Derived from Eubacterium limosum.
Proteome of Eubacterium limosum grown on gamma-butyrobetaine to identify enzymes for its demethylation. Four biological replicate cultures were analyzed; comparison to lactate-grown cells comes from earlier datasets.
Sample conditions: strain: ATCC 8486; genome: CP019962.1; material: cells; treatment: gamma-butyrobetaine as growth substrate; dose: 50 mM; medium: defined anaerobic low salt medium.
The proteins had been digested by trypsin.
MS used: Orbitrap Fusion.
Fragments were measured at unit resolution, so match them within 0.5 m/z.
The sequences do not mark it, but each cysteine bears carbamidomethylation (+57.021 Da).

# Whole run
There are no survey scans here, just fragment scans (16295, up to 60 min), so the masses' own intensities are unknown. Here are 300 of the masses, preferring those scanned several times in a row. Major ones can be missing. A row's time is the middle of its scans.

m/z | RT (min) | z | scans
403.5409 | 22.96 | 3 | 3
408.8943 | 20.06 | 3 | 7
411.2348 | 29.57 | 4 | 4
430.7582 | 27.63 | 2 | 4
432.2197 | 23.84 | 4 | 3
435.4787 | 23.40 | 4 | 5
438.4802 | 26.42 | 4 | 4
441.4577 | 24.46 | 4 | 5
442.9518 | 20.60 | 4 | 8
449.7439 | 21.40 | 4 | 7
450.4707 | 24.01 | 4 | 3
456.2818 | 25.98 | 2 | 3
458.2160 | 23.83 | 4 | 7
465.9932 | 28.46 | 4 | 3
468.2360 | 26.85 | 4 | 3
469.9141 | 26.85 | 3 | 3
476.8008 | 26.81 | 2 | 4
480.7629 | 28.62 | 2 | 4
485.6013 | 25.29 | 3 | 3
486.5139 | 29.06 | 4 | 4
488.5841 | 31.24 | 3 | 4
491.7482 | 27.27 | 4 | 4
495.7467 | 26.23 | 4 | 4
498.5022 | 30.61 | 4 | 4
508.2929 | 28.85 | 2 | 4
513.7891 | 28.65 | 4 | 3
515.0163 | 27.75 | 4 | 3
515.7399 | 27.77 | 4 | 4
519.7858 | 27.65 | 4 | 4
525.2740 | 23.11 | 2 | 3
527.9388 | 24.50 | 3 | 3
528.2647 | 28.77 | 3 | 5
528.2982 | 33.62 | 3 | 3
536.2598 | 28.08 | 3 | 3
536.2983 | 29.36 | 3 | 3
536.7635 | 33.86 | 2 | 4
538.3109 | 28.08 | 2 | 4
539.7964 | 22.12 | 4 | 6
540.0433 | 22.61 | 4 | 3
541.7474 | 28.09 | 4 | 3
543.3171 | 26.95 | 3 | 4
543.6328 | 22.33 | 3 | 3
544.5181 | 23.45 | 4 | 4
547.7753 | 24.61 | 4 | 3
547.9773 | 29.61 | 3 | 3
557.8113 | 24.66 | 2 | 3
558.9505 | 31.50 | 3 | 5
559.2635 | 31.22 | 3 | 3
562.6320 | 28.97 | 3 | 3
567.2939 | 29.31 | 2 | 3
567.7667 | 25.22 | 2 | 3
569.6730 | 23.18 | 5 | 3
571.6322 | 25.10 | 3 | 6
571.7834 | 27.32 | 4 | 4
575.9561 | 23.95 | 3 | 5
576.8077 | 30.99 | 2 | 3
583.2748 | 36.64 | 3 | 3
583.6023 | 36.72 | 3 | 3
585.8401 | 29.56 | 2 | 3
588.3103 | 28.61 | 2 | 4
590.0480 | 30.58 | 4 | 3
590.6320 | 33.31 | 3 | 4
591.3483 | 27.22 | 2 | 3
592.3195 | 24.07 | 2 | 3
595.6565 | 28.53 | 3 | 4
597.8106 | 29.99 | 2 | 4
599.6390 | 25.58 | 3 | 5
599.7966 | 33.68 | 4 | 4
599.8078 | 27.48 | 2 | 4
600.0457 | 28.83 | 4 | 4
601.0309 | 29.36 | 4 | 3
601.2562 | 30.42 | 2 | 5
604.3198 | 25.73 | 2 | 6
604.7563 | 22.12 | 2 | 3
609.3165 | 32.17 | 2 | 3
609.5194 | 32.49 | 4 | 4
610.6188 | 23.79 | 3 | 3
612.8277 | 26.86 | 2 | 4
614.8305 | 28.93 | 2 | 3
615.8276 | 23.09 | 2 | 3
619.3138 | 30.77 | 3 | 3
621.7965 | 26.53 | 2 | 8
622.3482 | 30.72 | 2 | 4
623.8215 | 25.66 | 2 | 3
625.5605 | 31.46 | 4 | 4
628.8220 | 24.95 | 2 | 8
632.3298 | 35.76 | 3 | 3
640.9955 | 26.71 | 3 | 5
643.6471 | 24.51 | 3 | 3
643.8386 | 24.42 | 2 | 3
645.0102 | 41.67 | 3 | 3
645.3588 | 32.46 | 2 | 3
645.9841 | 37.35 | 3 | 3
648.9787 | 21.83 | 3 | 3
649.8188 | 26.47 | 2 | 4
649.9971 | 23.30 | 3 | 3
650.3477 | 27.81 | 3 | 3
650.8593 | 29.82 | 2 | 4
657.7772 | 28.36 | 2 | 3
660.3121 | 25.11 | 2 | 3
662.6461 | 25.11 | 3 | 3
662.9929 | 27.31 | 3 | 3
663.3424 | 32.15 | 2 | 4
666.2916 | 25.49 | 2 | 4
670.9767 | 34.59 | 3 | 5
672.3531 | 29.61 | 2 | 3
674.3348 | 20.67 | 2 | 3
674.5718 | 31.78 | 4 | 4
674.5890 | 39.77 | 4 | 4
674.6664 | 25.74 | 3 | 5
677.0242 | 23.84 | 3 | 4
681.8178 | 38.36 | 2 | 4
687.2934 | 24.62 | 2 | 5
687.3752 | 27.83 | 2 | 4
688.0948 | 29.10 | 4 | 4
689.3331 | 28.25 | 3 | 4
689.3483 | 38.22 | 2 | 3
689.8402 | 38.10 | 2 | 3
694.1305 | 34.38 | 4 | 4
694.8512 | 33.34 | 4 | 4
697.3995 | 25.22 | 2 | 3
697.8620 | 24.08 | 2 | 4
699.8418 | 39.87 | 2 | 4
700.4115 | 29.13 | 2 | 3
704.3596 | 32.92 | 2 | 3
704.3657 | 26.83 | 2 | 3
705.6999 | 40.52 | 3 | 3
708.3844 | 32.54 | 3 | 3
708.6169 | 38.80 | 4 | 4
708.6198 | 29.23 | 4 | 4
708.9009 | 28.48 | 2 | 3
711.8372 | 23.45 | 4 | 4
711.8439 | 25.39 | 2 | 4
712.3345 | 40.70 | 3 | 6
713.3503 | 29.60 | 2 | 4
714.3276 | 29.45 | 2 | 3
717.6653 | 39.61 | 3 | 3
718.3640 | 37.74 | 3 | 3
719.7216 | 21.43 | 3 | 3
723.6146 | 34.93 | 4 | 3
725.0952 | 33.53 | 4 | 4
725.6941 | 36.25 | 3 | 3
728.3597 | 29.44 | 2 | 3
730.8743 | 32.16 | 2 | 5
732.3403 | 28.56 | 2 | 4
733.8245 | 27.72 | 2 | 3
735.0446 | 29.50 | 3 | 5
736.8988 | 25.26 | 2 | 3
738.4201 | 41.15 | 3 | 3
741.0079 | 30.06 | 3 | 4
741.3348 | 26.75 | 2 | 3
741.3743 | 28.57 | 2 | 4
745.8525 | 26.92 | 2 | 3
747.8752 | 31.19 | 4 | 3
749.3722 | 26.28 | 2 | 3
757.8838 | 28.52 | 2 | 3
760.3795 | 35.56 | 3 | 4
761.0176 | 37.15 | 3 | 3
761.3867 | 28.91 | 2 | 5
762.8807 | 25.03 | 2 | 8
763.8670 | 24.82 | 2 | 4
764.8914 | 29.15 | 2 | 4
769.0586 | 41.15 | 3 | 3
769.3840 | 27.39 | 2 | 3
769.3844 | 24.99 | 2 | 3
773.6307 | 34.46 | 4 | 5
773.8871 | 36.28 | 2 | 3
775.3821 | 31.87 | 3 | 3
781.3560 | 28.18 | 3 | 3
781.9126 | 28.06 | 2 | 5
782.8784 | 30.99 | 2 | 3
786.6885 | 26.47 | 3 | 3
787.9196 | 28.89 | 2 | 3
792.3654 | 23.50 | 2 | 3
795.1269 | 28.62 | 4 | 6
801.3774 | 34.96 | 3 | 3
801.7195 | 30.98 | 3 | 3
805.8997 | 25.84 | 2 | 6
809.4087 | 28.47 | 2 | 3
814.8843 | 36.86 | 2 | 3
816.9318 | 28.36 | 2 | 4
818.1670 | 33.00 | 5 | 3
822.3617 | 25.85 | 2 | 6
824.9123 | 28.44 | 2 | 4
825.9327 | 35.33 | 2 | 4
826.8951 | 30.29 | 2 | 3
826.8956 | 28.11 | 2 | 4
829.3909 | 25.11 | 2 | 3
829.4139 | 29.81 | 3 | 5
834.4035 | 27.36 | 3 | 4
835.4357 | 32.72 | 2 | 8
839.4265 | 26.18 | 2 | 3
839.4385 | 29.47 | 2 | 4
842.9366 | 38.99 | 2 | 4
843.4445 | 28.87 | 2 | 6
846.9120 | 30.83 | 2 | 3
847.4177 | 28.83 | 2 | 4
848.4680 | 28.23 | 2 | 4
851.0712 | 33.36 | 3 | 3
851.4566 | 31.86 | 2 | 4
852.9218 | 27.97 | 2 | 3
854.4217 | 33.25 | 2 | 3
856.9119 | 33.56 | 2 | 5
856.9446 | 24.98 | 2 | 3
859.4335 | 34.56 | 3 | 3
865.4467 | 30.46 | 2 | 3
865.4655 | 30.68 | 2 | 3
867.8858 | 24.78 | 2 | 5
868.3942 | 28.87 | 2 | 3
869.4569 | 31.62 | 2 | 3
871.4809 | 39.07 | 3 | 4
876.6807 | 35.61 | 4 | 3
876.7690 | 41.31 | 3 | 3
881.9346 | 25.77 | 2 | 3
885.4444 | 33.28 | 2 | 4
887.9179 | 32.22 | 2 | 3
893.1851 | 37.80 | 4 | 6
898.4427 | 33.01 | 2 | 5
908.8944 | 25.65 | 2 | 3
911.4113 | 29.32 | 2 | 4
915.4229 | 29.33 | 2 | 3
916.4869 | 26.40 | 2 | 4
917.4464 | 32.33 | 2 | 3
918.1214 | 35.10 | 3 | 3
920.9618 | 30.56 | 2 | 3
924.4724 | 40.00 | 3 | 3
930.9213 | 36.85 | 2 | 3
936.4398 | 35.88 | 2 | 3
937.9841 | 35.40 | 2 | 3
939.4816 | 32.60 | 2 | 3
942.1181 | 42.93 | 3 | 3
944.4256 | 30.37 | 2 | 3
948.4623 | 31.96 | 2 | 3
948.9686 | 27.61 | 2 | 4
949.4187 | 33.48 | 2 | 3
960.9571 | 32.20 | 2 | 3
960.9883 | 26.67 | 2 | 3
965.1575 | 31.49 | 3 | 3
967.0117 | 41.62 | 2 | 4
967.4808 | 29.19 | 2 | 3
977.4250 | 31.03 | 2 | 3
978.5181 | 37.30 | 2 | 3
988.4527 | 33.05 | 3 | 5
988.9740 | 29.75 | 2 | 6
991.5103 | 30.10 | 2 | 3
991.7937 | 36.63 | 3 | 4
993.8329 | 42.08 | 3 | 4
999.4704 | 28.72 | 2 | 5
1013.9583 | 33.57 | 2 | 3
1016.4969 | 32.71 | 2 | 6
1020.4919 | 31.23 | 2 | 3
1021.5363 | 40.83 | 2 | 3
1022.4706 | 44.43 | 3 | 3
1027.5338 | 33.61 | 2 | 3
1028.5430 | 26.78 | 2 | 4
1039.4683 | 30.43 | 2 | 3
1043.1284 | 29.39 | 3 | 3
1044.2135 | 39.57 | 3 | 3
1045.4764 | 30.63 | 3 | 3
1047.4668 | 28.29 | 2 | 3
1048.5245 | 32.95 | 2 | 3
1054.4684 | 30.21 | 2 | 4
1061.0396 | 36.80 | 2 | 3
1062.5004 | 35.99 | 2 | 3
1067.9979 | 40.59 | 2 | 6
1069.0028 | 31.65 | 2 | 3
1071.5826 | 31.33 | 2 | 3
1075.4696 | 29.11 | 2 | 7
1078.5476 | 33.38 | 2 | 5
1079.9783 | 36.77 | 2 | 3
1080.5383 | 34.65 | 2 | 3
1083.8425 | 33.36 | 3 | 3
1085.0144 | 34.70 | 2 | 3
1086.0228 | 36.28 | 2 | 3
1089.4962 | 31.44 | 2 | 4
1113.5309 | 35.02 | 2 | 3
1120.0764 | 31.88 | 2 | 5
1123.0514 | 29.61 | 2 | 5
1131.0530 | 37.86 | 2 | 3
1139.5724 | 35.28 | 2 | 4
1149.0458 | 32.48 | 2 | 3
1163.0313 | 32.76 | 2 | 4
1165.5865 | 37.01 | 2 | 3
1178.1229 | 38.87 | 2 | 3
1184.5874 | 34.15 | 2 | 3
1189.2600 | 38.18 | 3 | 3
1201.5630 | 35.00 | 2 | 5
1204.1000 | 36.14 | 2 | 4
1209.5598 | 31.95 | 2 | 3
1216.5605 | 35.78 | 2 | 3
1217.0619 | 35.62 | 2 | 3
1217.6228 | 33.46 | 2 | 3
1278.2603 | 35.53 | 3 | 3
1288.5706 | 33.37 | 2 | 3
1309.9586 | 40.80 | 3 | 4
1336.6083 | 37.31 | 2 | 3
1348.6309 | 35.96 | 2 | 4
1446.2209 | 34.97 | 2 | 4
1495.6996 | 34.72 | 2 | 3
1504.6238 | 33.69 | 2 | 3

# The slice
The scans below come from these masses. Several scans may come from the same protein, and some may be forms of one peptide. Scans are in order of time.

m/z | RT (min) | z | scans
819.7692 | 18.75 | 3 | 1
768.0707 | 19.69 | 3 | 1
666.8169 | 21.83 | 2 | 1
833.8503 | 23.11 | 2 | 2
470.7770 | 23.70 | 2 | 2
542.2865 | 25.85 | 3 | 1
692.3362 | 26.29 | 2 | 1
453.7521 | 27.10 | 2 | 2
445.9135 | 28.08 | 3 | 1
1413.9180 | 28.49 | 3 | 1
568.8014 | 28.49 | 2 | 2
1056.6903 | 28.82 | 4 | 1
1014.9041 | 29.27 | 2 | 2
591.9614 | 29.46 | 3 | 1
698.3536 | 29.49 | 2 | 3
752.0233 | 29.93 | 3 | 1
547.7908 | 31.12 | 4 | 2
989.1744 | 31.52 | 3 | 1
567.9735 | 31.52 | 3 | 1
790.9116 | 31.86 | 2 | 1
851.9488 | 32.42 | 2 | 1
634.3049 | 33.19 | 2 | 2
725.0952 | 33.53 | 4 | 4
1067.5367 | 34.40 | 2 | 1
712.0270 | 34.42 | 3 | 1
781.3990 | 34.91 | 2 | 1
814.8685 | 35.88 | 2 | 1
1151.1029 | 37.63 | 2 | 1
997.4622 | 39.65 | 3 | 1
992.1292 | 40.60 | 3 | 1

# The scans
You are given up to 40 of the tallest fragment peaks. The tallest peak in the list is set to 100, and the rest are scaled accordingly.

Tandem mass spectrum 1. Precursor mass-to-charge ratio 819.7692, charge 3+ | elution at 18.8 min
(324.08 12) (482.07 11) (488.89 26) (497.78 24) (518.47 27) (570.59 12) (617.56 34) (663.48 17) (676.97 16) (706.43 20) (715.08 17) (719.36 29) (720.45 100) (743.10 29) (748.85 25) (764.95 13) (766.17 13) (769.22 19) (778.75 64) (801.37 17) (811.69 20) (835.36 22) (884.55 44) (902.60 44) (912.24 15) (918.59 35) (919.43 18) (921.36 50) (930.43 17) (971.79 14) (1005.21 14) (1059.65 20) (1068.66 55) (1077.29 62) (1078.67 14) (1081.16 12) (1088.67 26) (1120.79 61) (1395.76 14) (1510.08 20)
Peptide candidates:
1) RGIPQIEVTFDIDAN[Deamidated]GIVNVSAK, 0.70
Source protein: Chaperone protein DnaK (dnaK, A0AAC9QTZ0), if the peptide is right
Assigned peaks:
b14++	778.75
b20++	1077.29
b21++	1120.79
b17++	921.36
y9	902.60
y9-H2O	884.55
y6	617.56
b13++	743.10
y5	518.47
y11	1088.67
b9++	497.78
b17-H2O++	912.24

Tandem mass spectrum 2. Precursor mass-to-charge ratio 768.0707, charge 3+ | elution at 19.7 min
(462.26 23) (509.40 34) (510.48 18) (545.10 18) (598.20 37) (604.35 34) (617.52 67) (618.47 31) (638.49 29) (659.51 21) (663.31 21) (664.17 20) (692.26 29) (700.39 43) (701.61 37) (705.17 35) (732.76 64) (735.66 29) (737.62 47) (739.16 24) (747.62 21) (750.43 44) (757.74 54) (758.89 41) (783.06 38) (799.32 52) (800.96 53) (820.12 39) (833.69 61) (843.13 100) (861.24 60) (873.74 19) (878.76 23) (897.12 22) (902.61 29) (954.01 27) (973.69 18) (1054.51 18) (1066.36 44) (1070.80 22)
Peptide candidates:
1) GIPQIEVTFDIDAN[Deamidated]GIVNVSAK via the M+1 peak, 0.35
Source protein: Chaperone protein DnaK (dnaK, A0AAC9QTZ0), if the peptide is right
Assigned peaks:
b16++	843.13
y6	617.52
y14++	732.76
b7	737.62
y20++	1066.36
b13++	700.39
y15++	783.06
b5	509.40
y6 isotope	618.47
b6	638.49
y9	902.61
y17++	897.12
y11++	545.10
y10	973.69

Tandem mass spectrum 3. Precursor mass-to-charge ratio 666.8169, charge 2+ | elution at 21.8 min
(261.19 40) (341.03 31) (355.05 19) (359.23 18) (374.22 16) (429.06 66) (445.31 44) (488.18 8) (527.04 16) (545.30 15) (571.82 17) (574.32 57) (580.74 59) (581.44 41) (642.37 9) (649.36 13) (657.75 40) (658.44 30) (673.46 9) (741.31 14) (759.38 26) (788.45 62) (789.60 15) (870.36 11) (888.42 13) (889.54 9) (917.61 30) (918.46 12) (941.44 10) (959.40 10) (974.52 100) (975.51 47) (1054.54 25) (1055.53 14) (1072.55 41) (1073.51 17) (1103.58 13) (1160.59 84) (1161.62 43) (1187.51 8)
Peptide candidates:
1) TAGEGEDVEAINK, 0.99
Source protein: Chaperone protein DnaK (dnaK, A0AAC9QTZ0)
Assigned peaks:
y9	974.52
y11	1160.59
y7	788.45
y11++	580.74
y5	574.32
y9 isotope	975.51
y4	445.31
y11 isotope	1161.62
b11	1072.55
precursor-H2O++	657.75
y2	261.19
y8	917.61
b8	759.38
b11-H2O	1054.54
b4	359.23
b11 isotope	1073.51
y11-H2O++	571.82
y3	374.22
y7 isotope	789.60
b6	545.30
b11-H2O isotope	1055.53
b8-H2O	741.31
y10	1103.58
b9	888.42
y8 isotope	918.46
b9-H2O	870.36
b10-H2O	941.44
b10	959.40
y6	673.46
b7-H2O	642.37
b9 isotope	889.54

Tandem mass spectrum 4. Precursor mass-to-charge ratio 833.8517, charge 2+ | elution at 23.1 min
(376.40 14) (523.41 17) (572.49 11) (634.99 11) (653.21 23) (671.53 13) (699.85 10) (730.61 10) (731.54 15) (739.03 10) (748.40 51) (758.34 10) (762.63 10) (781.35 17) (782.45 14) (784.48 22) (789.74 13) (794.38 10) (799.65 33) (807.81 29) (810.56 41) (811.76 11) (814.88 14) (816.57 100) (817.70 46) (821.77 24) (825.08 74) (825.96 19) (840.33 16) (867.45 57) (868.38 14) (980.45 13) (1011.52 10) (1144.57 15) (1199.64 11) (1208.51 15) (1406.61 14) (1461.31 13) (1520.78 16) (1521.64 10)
Peptide candidates:
1) ATN[Deamidated]GNNNLGGDDFDNK, 0.75
2) ATNGN[Deamidated]NNLGGDDFDNK, 0.15
Same sequence; the site is what is uncertain.
Source protein: Chaperone protein DnaK (dnaK, A0AAC9QTZ0)
Assigned peaks, taking the likeliest candidate:
precursor-H2O++	825.08
y8	867.45
y7	810.56
y4	523.41
b9-NH3	840.33
b15	1520.78
b12	1144.57
y11	1208.51
y8 isotope	868.38
y3	376.40
b14	1406.61
y9	980.45
y7 isotope	811.76
b15 isotope	1521.64
y14-H2O++	739.03
b11-H2O	1011.52

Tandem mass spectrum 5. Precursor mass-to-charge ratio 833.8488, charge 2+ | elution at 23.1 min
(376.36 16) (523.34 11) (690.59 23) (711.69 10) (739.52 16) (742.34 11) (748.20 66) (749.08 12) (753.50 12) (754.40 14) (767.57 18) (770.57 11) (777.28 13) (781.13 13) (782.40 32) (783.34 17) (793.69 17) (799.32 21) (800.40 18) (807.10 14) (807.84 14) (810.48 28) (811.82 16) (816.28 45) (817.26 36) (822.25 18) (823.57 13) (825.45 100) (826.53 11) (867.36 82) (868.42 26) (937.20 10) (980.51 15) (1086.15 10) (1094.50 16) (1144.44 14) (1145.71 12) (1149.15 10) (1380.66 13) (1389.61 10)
Peptide candidates:
1) ATNGN[Deamidated]NNLGGDDFDNK, 0.35
2) ATNGNN[Deamidated]NLGGDDFDNK, 0.30
3) ATN[Deamidated]GNNNLGGDDFDNK, 0.30
Same sequence; the site is what is uncertain.
Source protein: Chaperone protein DnaK (dnaK, A0AAC9QTZ0)
Assigned peaks, taking the likeliest candidate:
y8	867.36
y14++	748.20
b8-H2O	782.40
y7	810.48
y8 isotope	868.42
y3	376.36
y10	1094.50
y9	980.51
b12	1144.44
y13	1380.66
y6	753.50
y4	523.34
b14-NH3	1389.61

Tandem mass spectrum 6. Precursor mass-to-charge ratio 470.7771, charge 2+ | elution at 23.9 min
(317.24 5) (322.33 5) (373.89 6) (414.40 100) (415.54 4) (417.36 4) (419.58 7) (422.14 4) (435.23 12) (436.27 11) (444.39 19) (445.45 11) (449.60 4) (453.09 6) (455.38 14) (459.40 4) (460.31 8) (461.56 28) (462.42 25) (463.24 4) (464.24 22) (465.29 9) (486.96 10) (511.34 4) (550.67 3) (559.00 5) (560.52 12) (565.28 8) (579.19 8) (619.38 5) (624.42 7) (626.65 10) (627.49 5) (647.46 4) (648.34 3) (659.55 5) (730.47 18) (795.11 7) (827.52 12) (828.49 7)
Peptide candidates:
1) IPAVQDAVK, 0.99
Source protein: Chaperone protein DnaK (dnaK, A0AAC9QTZ0)
Assigned peaks:
y8++	414.40
y7	730.47
y8	827.52
y5	560.52
b6	624.42
y8 isotope	828.49
y3	317.24
y6	659.55

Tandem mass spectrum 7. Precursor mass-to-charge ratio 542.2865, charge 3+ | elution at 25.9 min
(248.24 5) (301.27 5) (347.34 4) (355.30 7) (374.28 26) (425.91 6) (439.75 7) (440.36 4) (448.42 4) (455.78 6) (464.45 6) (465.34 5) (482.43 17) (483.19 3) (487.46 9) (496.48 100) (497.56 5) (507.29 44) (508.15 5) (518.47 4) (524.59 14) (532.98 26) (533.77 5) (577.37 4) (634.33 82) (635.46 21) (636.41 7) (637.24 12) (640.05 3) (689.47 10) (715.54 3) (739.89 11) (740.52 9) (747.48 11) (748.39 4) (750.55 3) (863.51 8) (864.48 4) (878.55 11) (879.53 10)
Peptide candidates:
1) LKSDAEAYLGETVTK, 0.99
Source protein: Chaperone protein DnaK (dnaK, A0AAC9QTZ0)
Assigned peaks:
b9++	496.48
y6	634.33
y7++	374.28
y6 isotope	635.46
y9-H2O++	482.43
b10++	524.59
b8	878.55
b14++	739.89
y7	747.48
b13++	689.47
b9-H2O++ or a5	487.46
b8++	439.75
y8++	455.78
y2	248.24
a3	301.27
y3	347.34
y4	448.42
y5	577.37
y7 isotope	748.39
b7	715.54

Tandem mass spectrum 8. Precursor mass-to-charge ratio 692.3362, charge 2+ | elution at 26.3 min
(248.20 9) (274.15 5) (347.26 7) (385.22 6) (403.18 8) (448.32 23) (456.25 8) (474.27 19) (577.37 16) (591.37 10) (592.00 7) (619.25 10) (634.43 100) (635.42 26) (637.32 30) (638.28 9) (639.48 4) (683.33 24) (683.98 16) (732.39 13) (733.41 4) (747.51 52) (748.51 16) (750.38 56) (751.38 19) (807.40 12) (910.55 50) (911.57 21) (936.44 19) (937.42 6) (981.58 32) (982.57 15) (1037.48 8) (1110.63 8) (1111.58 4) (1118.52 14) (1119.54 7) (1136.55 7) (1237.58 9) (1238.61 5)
Relative to scan 7, the neutral mass is about 241.18 Da lighter. Recurring here: that scan's y2, y3, y4, y5, y6 and y7. Moved by the same mass: that scan's b7 to 474.27 (b5 here), b8 to 637.32 (b6 here).
Peptide candidates:
1) SDAEAYLGETVTK, 0.99
Source protein: Chaperone protein DnaK (dnaK, A0AAC9QTZ0)
Assigned peaks:
y6	634.43
b7	750.38
y7	747.51
y8	910.55
y9	981.58
b6	637.32
y6 isotope	635.42
precursor-H2O++	683.33
y4	448.32
y8 isotope	911.57
b7 isotope	751.38
b9	936.44
b5	474.27
y7 isotope	748.51
y5	577.37
y9 isotope	982.57
b11-H2O	1118.52
b7-H2O	732.39
b8	807.40
b6-H2O	619.25
y11++	591.37
b12	1237.58
b6 isotope	638.28
y2	248.20
b4	403.18
b10	1037.48
b5-H2O	456.25
y10	1110.63
b11	1136.55
y3	347.26
b4-H2O	385.22
b9 isotope	937.42
b3	274.15
b12 isotope	1238.61
y10 isotope	1111.58
b7-H2O isotope	733.41

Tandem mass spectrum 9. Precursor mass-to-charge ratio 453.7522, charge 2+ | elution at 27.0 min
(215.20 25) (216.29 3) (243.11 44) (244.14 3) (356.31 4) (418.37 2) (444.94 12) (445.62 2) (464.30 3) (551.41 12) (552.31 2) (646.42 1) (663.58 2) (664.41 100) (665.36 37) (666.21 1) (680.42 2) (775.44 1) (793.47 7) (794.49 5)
Peptide candidates:
1) IELSSVMK, 0.99
Source protein: Chaperone protein DnaK (dnaK, A0AAC9QTZ0)
Assigned peaks:
y6	664.41
b2	243.11
y6 isotope	665.36
a2	215.20
y5	551.41
precursor-H2O++	444.94
y7	793.47
b3	356.31
y4	464.30
y5 isotope	552.31
y6-H2O	646.42
y7-H2O	775.44

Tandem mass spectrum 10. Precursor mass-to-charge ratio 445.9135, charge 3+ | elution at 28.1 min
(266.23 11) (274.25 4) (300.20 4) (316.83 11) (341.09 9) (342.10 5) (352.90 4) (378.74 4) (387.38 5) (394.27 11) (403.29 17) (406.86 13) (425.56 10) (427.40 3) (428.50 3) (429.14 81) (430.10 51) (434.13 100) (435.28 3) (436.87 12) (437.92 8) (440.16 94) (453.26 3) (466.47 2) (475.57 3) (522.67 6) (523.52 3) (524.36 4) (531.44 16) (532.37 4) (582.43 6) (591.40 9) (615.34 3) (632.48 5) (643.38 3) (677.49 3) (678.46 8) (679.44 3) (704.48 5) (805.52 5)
Peptide candidates:
1) AKFDELTSGLVR, 0.99
Source protein: Chaperone protein DnaK (dnaK, A0AAC9QTZ0)
Assigned peaks:
precursor-H2O+++	440.16
b7++	403.29
y5	531.44
y6++	316.83
b7-H2O++	394.27
y5++	266.23
b5	591.40
b7	805.52
y3	387.38
b6	704.48
y6	632.48
y5 isotope	532.37
y2	274.25
b6++	352.90
y4-NH3	427.40
b9++	475.57

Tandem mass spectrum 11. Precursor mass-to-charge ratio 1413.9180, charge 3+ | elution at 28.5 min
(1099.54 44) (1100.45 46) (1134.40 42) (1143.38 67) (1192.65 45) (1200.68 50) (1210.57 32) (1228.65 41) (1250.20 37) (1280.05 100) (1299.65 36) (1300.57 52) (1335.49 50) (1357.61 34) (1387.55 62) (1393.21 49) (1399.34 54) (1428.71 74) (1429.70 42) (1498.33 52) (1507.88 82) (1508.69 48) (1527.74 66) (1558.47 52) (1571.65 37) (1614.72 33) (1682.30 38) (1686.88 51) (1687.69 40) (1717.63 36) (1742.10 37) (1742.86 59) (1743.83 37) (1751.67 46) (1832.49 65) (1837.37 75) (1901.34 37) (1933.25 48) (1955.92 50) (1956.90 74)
Peptide candidates:
1) M[Oxidation]YEQTAQEQTAEQQSADQKGDDDVVEAEYEEVSDDDK, 0.90
Source protein: Chaperone protein DnaK (dnaK, A0AAC9QTZ0)
Assigned peaks:
y27++	1507.88
y12	1428.71
b17 isotope	1956.90
y20++	1143.38
y13	1527.74
y28++	1558.47
y30++	1686.88
b17	1955.92
y21++	1200.68
b21++	1192.65
y9	1099.54
y12 isotope	1429.70
y10	1228.65
b22++	1250.20
b28++	1571.65
b30++	1717.63
y11	1299.65

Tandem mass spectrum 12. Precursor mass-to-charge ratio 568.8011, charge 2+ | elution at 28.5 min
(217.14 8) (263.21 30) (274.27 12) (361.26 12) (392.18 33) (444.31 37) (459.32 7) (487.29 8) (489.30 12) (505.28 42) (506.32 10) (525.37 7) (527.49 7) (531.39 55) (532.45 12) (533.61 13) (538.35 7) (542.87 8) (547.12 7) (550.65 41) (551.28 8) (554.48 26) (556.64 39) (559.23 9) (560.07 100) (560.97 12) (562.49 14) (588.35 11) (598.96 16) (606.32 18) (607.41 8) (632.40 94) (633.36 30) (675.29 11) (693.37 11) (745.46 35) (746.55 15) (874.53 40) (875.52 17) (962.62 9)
Relative to scan 10, this peptide measures about 199.13 Da lighter. The peaks in common include scan 10's y2, y5 and y6. Shifted by that mass: scan 10's b5 to 392.18 (b3 here), b6 to 505.28 (b4 here), b7 to 606.32 (b5 here).
Peptide candidates:
1) FDELTSGLVR, 0.99
Source protein: Chaperone protein DnaK (dnaK, A0AAC9QTZ0)
Assigned peaks:
precursor-H2O++	560.07
y6	632.40
y5	531.39
b4	505.28
y8	874.53
y4	444.31
y7	745.46
b3	392.18
y6 isotope	633.36
b2	263.21
b5	606.32
y8 isotope	875.52
y7 isotope	746.55
y2	274.27
y5 isotope	532.45
b6	693.37
b6-H2O	675.29
b5-H2O	588.35
b4 isotope	506.32
b9	962.62
b5 isotope	607.41
b4-H2O	487.29

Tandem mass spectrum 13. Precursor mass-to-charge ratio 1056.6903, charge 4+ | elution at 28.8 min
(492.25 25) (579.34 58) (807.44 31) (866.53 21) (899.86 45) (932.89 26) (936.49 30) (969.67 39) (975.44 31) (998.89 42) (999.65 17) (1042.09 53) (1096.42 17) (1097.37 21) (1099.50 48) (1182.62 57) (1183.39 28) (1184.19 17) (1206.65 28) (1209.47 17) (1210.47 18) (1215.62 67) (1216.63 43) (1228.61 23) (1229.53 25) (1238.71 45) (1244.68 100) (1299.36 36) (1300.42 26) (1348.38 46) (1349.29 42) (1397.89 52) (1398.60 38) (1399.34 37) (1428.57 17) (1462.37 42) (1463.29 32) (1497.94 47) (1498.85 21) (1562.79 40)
Against scan 11, this peptide measures about 16.00 Da lighter. Shared peaks include that scan's y9, y10 and y12.
Peptide candidates:
1) MYEQTAQEQTAEQQSADQKGDDDVVEAEYEEVSDDDK, 0.90
Source protein: Chaperone protein DnaK (dnaK, A0AAC9QTZ0)
Assigned peaks:
y5	579.34
y9	1099.50
b25++	1398.60
y7	807.44
y8	936.49
y4	492.25
y10	1228.61
b10 or y10-H2O	1210.47
y12	1428.57

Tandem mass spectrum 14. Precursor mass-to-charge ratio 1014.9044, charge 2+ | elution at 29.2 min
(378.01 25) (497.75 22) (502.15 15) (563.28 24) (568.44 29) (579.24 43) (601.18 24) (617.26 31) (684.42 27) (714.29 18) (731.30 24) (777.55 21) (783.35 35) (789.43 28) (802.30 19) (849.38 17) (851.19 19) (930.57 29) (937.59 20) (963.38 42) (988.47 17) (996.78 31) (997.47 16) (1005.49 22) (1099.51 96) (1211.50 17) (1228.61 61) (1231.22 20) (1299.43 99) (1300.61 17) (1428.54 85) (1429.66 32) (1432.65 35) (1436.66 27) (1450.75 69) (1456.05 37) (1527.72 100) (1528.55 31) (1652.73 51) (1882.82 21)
Relative to scan 13, this peptide measures about 2194.94 Da lighter. Shared peaks include that scan's y5, y9, y10 and y12.
Peptide candidates:
1) GDDDVVEAEYEEVSDDDK, 0.90
Source protein: Chaperone protein DnaK (dnaK, A0AAC9QTZ0)
Assigned peaks:
y13	1527.72
y11	1299.43
y9	1099.51
y12	1428.54
b13	1450.75
y10	1228.61
b15	1652.73
y5	579.24
b13-H2O	1432.65
b8-H2O	783.35
y12 isotope	1429.66
y13 isotope	1528.55
b9	930.57
y7-H2O	789.43
b6	601.18
b17	1882.82
y11 isotope	1300.61
y10-NH3	1211.50
b5	502.15

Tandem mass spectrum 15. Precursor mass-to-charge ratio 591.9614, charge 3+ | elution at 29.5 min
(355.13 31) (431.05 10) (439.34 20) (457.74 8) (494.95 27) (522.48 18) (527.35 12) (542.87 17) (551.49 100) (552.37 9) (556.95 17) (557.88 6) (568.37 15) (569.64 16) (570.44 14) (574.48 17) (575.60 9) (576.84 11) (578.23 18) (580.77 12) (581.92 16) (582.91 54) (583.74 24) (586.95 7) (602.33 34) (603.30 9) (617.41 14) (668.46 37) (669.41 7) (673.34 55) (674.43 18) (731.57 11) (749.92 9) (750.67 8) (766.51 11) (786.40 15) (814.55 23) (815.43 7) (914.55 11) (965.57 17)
Peptide candidates:
1) NKDPLYEQIAYYEK, 0.99
Source protein: DNA gyrase subunit B (gyrB, A0AAC9QRW3)
Assigned peaks:
b9++	551.49
y5	673.34
b11++	668.46
y4	602.33
b8++	494.95
b13++	814.55
y3	439.34
y5 isotope	674.43
y8++	522.48
y6	786.40
b5	568.37
y12++	766.51
y7	914.55
b7++	431.05
b12++	749.92
y4 isotope	603.30
y7++	457.74
b10++	586.95

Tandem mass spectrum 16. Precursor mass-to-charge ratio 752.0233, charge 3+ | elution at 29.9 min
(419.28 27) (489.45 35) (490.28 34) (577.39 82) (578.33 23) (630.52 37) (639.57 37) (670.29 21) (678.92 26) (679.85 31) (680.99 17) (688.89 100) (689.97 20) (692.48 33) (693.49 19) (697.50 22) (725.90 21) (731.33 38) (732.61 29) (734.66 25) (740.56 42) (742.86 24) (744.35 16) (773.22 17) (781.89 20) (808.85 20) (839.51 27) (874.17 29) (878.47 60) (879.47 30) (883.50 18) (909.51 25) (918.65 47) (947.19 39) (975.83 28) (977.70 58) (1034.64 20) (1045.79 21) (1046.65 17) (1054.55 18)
Peptide candidates:
1) EKDPSMSEIFIVEGDSAGGSAK, 0.90
Source protein: DNA gyrase subunit B (gyrB, A0AAC9QRW3)
Assigned peaks:
b12++	688.89
y7	577.39
y10	878.47
b17++	918.65
y15++	740.56
b18++	947.19
b11-H2O++	630.52
b11++	639.57
y11++	489.45
y8	692.48
y10 isotope	879.47
b16-H2O++	874.17
b19++	975.83
b15++	839.51
y5	419.28
b17-H2O++	909.51
y7 isotope	578.33
b6-H2O	670.29
b21-H2O++	1045.79
b14++	781.89
y8 isotope	693.49

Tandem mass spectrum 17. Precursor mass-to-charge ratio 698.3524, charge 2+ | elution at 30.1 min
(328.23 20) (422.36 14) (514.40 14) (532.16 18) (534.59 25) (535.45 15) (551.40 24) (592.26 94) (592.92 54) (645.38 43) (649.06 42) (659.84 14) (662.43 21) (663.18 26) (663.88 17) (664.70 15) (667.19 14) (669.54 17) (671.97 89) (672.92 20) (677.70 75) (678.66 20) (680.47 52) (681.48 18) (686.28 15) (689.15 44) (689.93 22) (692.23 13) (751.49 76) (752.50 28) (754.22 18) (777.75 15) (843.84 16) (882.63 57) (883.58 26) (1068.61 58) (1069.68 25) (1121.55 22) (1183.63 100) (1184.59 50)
Peptide candidates:
1) VIDWMAEEFKK, 0.99
Source protein: Chaperone protein DnaK (dnaK, A0AAC9QTZ0)
Assigned peaks:
y9	1183.63
y9++	592.26
y6	751.49
y8	1068.61
y7	882.63
y5	680.47
y9 isotope	1184.59
precursor-H2O++	689.15
b5	645.38
y10++	649.06
y6 isotope	752.50
y7 isotope	883.58
y8 isotope	1069.68
y4	551.40
b9	1121.55
y5-H2O	662.43
b3	328.23
y5 isotope	681.48
b4	514.40
y3	422.36

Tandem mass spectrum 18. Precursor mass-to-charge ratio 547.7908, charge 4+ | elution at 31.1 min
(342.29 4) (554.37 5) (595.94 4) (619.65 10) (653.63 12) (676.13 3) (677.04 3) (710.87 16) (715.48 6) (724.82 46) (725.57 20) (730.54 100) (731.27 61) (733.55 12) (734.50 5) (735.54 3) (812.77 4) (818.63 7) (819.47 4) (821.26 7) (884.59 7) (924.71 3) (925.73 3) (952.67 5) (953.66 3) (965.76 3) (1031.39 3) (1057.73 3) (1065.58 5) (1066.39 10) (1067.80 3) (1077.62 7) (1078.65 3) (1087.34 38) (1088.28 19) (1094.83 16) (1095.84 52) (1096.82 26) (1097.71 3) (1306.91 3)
Peptide candidates: no peptide assigned

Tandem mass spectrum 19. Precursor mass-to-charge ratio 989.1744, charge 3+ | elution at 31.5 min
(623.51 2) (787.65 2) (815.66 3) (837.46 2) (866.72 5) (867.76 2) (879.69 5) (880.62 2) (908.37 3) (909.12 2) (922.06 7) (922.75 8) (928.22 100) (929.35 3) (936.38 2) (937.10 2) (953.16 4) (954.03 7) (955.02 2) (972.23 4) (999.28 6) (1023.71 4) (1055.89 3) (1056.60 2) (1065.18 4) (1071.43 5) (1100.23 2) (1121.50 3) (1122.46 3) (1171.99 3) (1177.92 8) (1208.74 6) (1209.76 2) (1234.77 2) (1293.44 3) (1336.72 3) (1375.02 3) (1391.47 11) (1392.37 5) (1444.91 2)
Peptide candidates:
1) ALPNSEIMIHQPLGGAQGQSVDVEIYAK, 0.99
Source protein: ATP-dependent Clp protease proteolytic subunit (clpP, A0AAC9QTI1)
Assigned peaks:
y26+++	928.22
y26++	1391.47
y22++	1177.92
y11	1208.74
y19++	999.28
y17++	866.72
b17++	879.69
y9	1023.71
b19++	972.23
b21++	1065.18
y12	1336.72
b26++	1375.02
y21++	1121.50
y20++	1055.89
b25++	1293.44
b16++	815.66
b11	1234.77
y11 isotope	1209.76
y5	623.51
b13	1444.91

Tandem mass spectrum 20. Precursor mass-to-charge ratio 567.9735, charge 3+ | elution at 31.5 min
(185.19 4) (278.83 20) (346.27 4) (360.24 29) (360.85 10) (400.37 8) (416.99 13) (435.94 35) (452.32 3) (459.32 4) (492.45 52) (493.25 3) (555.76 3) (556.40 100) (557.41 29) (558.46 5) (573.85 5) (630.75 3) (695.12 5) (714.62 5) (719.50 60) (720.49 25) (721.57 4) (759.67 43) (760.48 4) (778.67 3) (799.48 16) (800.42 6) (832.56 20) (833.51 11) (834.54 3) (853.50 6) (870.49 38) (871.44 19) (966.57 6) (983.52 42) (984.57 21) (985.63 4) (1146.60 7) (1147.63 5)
Peptide candidates:
1) AIEELNEALYPIAQK, 0.99
Source protein: Chaperone protein DnaK (dnaK, A0AAC9QTZ0)
Assigned peaks:
y5 or b5	556.40
y6	719.50
b9++	492.45
y13++	759.67
b9	983.52
b8	870.49
b8++	435.94
y6++	360.24
y6 isotope	720.49
b9 isotope	984.57
y7	832.56
y5++ or b5++	278.83
b8 isotope	871.44
b7	799.48
y7++	416.99
y7 isotope	833.51
b7++	400.37
b7 isotope	800.42
b8-NH3	853.50
b9-NH3	966.57
b13++	714.62
y12++	695.12
y4	459.32
y3	346.27
b2	185.19
y8++	452.32
b14++	778.67

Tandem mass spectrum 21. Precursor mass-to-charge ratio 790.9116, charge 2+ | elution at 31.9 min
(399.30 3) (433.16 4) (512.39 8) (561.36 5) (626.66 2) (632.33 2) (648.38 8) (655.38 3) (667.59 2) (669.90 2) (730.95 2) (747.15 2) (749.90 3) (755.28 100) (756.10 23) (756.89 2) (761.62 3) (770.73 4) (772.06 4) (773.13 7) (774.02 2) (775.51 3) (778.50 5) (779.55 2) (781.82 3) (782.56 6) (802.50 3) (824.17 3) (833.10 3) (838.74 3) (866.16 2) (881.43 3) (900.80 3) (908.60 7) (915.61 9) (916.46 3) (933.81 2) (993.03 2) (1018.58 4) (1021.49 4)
Peptide candidates:
1) EISETLFLSEGTVR, 0.99
Source protein: Stage 0 sporulation protein A homolog (B2M23_17960, A0AAC9W4G8)
Assigned peaks:
b8-H2O	915.61
y6	648.38
y8	908.60
y5	561.36
y9	1021.49
b7-H2O	802.50
b8-H2O isotope	916.46
b6-H2O	655.38

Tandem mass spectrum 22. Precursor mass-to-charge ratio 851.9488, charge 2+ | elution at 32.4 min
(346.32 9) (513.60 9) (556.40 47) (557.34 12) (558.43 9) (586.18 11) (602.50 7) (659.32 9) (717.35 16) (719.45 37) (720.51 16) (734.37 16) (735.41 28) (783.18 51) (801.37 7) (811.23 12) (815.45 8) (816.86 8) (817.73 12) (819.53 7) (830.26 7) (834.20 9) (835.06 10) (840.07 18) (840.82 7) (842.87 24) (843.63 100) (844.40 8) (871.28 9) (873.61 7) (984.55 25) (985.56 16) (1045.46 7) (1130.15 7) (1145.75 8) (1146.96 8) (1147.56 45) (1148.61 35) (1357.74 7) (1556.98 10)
Peptide candidates: not identified

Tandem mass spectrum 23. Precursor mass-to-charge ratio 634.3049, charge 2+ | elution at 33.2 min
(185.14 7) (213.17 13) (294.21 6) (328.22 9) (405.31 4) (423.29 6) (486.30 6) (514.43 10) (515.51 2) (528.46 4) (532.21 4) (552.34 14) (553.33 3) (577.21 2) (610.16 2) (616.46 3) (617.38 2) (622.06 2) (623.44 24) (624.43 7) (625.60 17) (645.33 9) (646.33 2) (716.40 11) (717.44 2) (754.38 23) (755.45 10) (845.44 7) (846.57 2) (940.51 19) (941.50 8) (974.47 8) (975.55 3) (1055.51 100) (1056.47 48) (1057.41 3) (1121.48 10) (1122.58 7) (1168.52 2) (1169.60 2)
Relative to scan 17, the neutral mass is about 128.10 Da lighter. The peaks in common include scan 17's b3, b4, b5 and b9. Shifted by that mass: scan 17's y3 to 294.21 (y2 here), y4 to 423.29 (y3 here), y5 to 552.34 (y4 here), y6 to 623.44 (y5 here), y7 to 754.38 (y6 here).
Peptide candidates:
1) VIDWMAEEFK, 0.99
Source protein: Chaperone protein DnaK (dnaK, A0AAC9QTZ0)
Assigned peaks:
y8	1055.51
y8 isotope	1056.47
y5	623.44
y6	754.38
y7	940.51
precursor-H2O++	625.60
y4	552.34
b2	213.17
b6	716.40
b4	514.43
b9	1121.48
y6 isotope	755.45
b5	645.33
b3	328.22
b8	974.47
y7 isotope	941.50
y5 isotope	624.43
b7	845.44
b9 isotope	1122.58
a2	185.14
y3	423.29
a4	486.30
y2	294.21
y3-H2O	405.31
y8++	528.46
b8 isotope	975.55
y4 isotope	553.33
b5 isotope	646.33
b6 isotope	717.44
b4 isotope	515.51
y9	1168.52
b7 isotope	846.57
y9 isotope	1169.60

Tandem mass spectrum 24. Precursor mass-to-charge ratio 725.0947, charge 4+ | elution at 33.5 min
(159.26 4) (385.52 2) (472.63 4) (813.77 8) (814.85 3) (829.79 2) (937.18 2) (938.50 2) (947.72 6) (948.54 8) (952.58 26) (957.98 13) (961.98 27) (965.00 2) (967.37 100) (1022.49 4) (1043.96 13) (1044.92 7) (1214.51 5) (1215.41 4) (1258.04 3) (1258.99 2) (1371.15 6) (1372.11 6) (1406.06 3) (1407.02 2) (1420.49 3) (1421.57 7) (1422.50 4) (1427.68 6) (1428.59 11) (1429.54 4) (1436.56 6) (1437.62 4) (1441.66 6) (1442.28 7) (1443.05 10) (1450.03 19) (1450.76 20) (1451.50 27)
Peptide candidates: no confident match

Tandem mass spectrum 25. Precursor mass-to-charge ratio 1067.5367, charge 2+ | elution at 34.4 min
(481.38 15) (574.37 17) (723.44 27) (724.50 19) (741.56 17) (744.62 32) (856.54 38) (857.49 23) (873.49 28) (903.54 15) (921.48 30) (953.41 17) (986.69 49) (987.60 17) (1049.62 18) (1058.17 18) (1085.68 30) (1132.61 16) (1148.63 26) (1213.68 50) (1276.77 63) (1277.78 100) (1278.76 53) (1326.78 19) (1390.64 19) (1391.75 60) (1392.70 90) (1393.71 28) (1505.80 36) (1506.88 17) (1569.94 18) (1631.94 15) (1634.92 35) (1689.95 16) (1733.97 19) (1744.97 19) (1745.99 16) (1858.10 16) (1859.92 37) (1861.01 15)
Peptide candidates:
1) NDYTADQIQVLEGLEAVQK, 0.99
Source protein: DNA gyrase subunit B (gyrB, A0AAC9QRW3)
Assigned peaks:
y11	1213.68
y9	986.69
y8-NH3	856.54
b17	1859.92
y7	744.62
y10	1085.68
b8	921.48
y8	873.49
b10	1148.63
y8-NH3 isotope	857.49
y12	1326.78
b12	1390.64
b9	1049.62
y14	1569.94
y17++	953.41
y5	574.37
y9 isotope	987.60
b15	1689.95
b8-H2O	903.54
b17 isotope	1861.01

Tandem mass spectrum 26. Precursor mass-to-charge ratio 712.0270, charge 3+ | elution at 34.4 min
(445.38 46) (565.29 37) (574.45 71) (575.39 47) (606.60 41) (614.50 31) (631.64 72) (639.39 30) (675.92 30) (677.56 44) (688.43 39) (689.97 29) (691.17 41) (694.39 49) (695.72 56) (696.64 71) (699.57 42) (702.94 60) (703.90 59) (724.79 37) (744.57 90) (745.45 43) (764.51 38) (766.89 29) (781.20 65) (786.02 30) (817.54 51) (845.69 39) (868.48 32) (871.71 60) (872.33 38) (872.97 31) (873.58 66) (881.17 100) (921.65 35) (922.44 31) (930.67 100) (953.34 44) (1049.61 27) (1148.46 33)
Same neutral mass as scan 25, at another charge and at about the same time. Recurring here: that scan's b9, y5, y7, y8 and y17++.
Peptide candidates:
1) NDYTADQIQVLEGLEAVQK, 0.99
Source protein: DNA gyrase subunit B (gyrB, A0AAC9QRW3)
Assigned peaks:
b16++	881.17
b17++	930.67
y7	744.57
b11++	631.64
y5	574.45
y8	873.58
b14++	781.20
y16++	871.71
y4	445.38
y17++	953.34
y7 isotope	745.45
b15++	845.69
b5	565.29
b13++	724.79
b8 or b17-H2O++	921.65
b9	1049.61

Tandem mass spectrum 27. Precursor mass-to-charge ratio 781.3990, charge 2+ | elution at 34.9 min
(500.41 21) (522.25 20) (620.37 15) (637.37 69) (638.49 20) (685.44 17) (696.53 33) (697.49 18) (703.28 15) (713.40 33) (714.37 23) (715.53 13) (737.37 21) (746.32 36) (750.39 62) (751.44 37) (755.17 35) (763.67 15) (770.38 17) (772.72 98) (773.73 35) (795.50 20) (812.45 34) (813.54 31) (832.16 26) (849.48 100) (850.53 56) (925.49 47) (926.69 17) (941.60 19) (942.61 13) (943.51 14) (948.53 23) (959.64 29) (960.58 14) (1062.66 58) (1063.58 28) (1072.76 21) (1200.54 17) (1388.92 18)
Peptide candidates:
1) AVDTLNVVLDTMDR, 0.99
Source protein: 2,3-bisphosphoglycerate-dependent phosphoglycerate mutase (gpmA, A0ABT5UQN3)
Assigned peaks:
y7	849.48
precursor-H2O++	772.72
y5	637.37
y6	750.39
y9	1062.66
y7 isotope	850.53
b9	925.49
y6 isotope	751.44
y13++	746.32
b8	812.45
y12++	696.53
b7	713.40
y9 isotope	1063.58
y8	948.53
b5	500.41
y4	522.25
y5 isotope	638.49
b8-NH3	795.50
a7	685.44
y5-NH3	620.37

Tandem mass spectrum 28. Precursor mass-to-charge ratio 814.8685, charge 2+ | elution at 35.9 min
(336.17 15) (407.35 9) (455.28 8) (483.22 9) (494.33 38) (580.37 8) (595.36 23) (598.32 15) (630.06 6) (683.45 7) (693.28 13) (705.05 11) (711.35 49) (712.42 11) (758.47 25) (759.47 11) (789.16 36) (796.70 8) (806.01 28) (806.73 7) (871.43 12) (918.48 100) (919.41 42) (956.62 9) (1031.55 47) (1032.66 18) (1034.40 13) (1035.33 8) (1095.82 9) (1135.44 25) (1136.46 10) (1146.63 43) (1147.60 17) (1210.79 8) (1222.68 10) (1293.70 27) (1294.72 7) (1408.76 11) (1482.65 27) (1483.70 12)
Peptide candidates:
1) GYDFDICYTSFLK, 0.99
Source protein: 2,3-bisphosphoglycerate-dependent phosphoglycerate mutase (gpmA, A0ABT5UQN3)
Assigned peaks:
y7	918.48
b6	711.35
y8	1031.55
y9	1146.63
y7 isotope	919.41
y4	494.33
precursor-H2O++	806.01
b12	1482.65
y10	1293.70
y6	758.47
b9	1135.44
y5	595.36
y8 isotope	1032.66
y9 isotope	1147.60
b5	598.32
b3	336.17
b8	1034.40
b6-H2O	693.28
b7	871.43
b12 isotope	1483.70
y11	1408.76
y6 isotope	759.47
b6 isotope	712.42
y11++	705.05
b9 isotope	1136.46
y3	407.35
b4	483.22
b5-H2O	580.37
a4	455.28
b8 isotope	1035.33
precursor-NH3++	806.73
y10 isotope	1294.72
a6	683.45

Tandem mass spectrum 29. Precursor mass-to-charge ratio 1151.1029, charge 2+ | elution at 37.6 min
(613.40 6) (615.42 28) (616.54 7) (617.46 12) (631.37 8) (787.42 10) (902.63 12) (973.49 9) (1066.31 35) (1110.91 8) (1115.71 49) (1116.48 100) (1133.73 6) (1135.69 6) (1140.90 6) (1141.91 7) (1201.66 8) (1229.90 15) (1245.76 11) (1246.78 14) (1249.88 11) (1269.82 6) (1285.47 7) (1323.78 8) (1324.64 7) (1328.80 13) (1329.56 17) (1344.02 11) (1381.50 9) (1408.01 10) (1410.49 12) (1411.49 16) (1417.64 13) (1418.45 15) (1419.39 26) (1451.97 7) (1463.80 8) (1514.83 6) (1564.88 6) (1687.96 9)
Peptide candidates:
1) GIPQIEVTFDIDAN[Deamidated]GIVNVSAK, 0.90
Source protein: Chaperone protein DnaK (dnaK, A0AAC9QTZ0)
Assigned peaks:
y20++	1066.31
b12	1328.80
y6	617.46
y9	902.63
y8	787.42
y10	973.49
y14	1463.80
y12	1201.66
y15	1564.88
b14	1514.83

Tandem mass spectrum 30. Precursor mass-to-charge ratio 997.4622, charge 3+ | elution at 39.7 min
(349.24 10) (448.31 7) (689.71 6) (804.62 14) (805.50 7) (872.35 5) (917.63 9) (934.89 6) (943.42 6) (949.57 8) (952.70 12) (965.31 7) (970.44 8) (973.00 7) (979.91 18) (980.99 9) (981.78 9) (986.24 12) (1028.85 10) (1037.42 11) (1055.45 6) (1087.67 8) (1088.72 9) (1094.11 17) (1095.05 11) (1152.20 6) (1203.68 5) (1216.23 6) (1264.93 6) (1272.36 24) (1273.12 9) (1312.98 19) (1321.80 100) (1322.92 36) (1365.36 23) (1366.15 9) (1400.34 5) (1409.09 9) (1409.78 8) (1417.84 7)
Peptide candidates:
1) DTDRDNFM[Oxidation]SAEEALEYGLIDQIVSSR, 0.90
Source protein: ATP-dependent Clp protease proteolytic subunit (clpP, A0AAC9QTI1)
Assigned peaks:
b23++	1321.80
b22++	1272.36
b24++	1365.36
b19++	1094.11
y7	804.62
b16++	952.70
b18++	1037.42
y3	349.24
b18-H2O++ or b18-NH3++	1028.85
y8	917.63
y18-H2O++	981.78
b25++	1409.09
y10	1087.67
y7 isotope	805.50
y4	448.31
y6	689.71
b16-H2O++	943.42

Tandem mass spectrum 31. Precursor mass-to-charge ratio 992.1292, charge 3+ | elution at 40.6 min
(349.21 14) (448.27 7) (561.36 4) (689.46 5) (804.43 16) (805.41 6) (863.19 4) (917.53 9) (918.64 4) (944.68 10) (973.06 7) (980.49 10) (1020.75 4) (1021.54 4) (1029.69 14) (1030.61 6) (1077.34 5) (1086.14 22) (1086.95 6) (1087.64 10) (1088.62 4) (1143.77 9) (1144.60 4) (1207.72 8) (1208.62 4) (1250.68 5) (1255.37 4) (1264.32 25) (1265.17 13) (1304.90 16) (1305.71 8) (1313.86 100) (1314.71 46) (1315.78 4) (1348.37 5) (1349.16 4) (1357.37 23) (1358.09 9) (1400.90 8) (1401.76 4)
Against scan 30, this peptide measures about 16.00 Da lighter. Shared peaks include scan 30's y3, y4, y6, y7, y8 and y10. Moved by the same mass, divided by the ion's charge: that scan's b16++ to 944.68, b18++ to 1029.69, b19++ to 1086.14, b22++ to 1264.32, b23++ to 1313.86.
Peptide candidates:
1) DTDRDNFMSAEEALEYGLIDQIVSSR, 0.90
Source protein: ATP-dependent Clp protease proteolytic subunit (clpP, A0AAC9QTI1)
Assigned peaks:
b23++	1313.86
b22++	1264.32
b24++	1357.37
b19++	1086.14
y7	804.43
b23-H2O++	1304.90
y3	349.21
b18++	1029.69
y10	1087.64
b16++	944.68
y8	917.53
b20++	1143.77
b25++	1400.90
b21++	1207.72
b17++	973.06
y4	448.27
y7 isotope	805.41
b24-H2O++	1348.37
y6	689.46
y11	1250.68
y8 isotope	918.64
y5	561.36
y10 isotope	1088.62

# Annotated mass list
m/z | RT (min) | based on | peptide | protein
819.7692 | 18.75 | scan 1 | RGIPQIEVTFDIDAN[Deamidated]GIVNVSAK (uncertain) | dnaK, if the peptide is right
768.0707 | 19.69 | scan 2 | GIPQIEVTFDIDAN[Deamidated]GIVNVSAK via the M+1 peak (only a guess) | dnaK, if the peptide is right
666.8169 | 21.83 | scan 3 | TAGEGEDVEAINK | dnaK
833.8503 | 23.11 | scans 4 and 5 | ATN[Deamidated]GNNNLGGDDFDNK (site uncertain) | dnaK
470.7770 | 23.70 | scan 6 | IPAVQDAVK | dnaK
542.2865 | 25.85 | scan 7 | LKSDAEAYLGETVTK | dnaK
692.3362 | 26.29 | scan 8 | SDAEAYLGETVTK | dnaK
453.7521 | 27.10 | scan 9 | IELSSVMK | dnaK
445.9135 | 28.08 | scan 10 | AKFDELTSGLVR | dnaK
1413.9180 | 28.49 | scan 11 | M[Oxidation]YEQTAQEQTAEQQSADQKGDDDVVEAEYEEVSDDDK | dnaK
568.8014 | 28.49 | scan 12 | FDELTSGLVR | dnaK
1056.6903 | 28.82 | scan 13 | MYEQTAQEQTAEQQSADQKGDDDVVEAEYEEVSDDDK | dnaK
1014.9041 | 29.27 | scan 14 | GDDDVVEAEYEEVSDDDK | dnaK
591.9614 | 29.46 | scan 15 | NKDPLYEQIAYYEK | gyrB
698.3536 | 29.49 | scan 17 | VIDWMAEEFKK | dnaK
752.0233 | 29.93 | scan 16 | EKDPSMSEIFIVEGDSAGGSAK | gyrB
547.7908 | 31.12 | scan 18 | unknown | -
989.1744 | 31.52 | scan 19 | ALPNSEIMIHQPLGGAQGQSVDVEIYAK | clpP
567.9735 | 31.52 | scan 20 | AIEELNEALYPIAQK | dnaK
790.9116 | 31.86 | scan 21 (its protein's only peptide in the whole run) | EISETLFLSEGTVR | Stage 0 sporulation protein A homolog (A0AAC9W4G8) (rests on one peptide)
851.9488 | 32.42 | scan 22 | unknown | -
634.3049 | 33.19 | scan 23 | VIDWMAEEFK | dnaK
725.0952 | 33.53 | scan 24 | unknown | -
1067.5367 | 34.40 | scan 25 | NDYTADQIQVLEGLEAVQK | gyrB
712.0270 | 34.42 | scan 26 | NDYTADQIQVLEGLEAVQK | gyrB
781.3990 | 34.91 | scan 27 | AVDTLNVVLDTMDR | gpmA
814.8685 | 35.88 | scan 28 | GYDFDICYTSFLK | gpmA
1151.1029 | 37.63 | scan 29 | GIPQIEVTFDIDAN[Deamidated]GIVNVSAK | dnaK
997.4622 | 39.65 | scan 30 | DTDRDNFM[Oxidation]SAEEALEYGLIDQIVSSR | clpP
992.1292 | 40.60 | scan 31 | DTDRDNFMSAEEALEYGLIDQIVSSR | clpP

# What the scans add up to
- Scans 3, 4, 5, 6, 7, 8, 9, 10, 11, 12, 13, 14, 17, 20, 23 and 29: 14 peptides of Chaperone protein DnaK (dnaK, A0AAC9QTZ0). These scans cover residues 101-115, 193-219, 244-251, 276-287, 319-327, 441-462 and 547-611 of its 611 residues. Scans 1 and 2 may belong here too.
- Scans 15, 16, 25 and 26: 3 peptides of DNA gyrase subunit B (gyrB, A0AAC9QRW3). These scans cover residues 10-28, 239-252 and 419-440 of its 640 residues.
- Scans 19, 30 and 31: 2 peptides of ATP-dependent Clp protease proteolytic subunit (clpP, A0AAC9QTI1). These scans cover residues 116-143 and 170-195 of its 195 residues.
- Scans 27 and 28: 2 peptides of 2,3-bisphosphoglycerate-dependent phosphoglycerate mutase (gpmA, A0ABT5UQN3). These scans cover residues 46-58 and 60-73 of its 247 residues.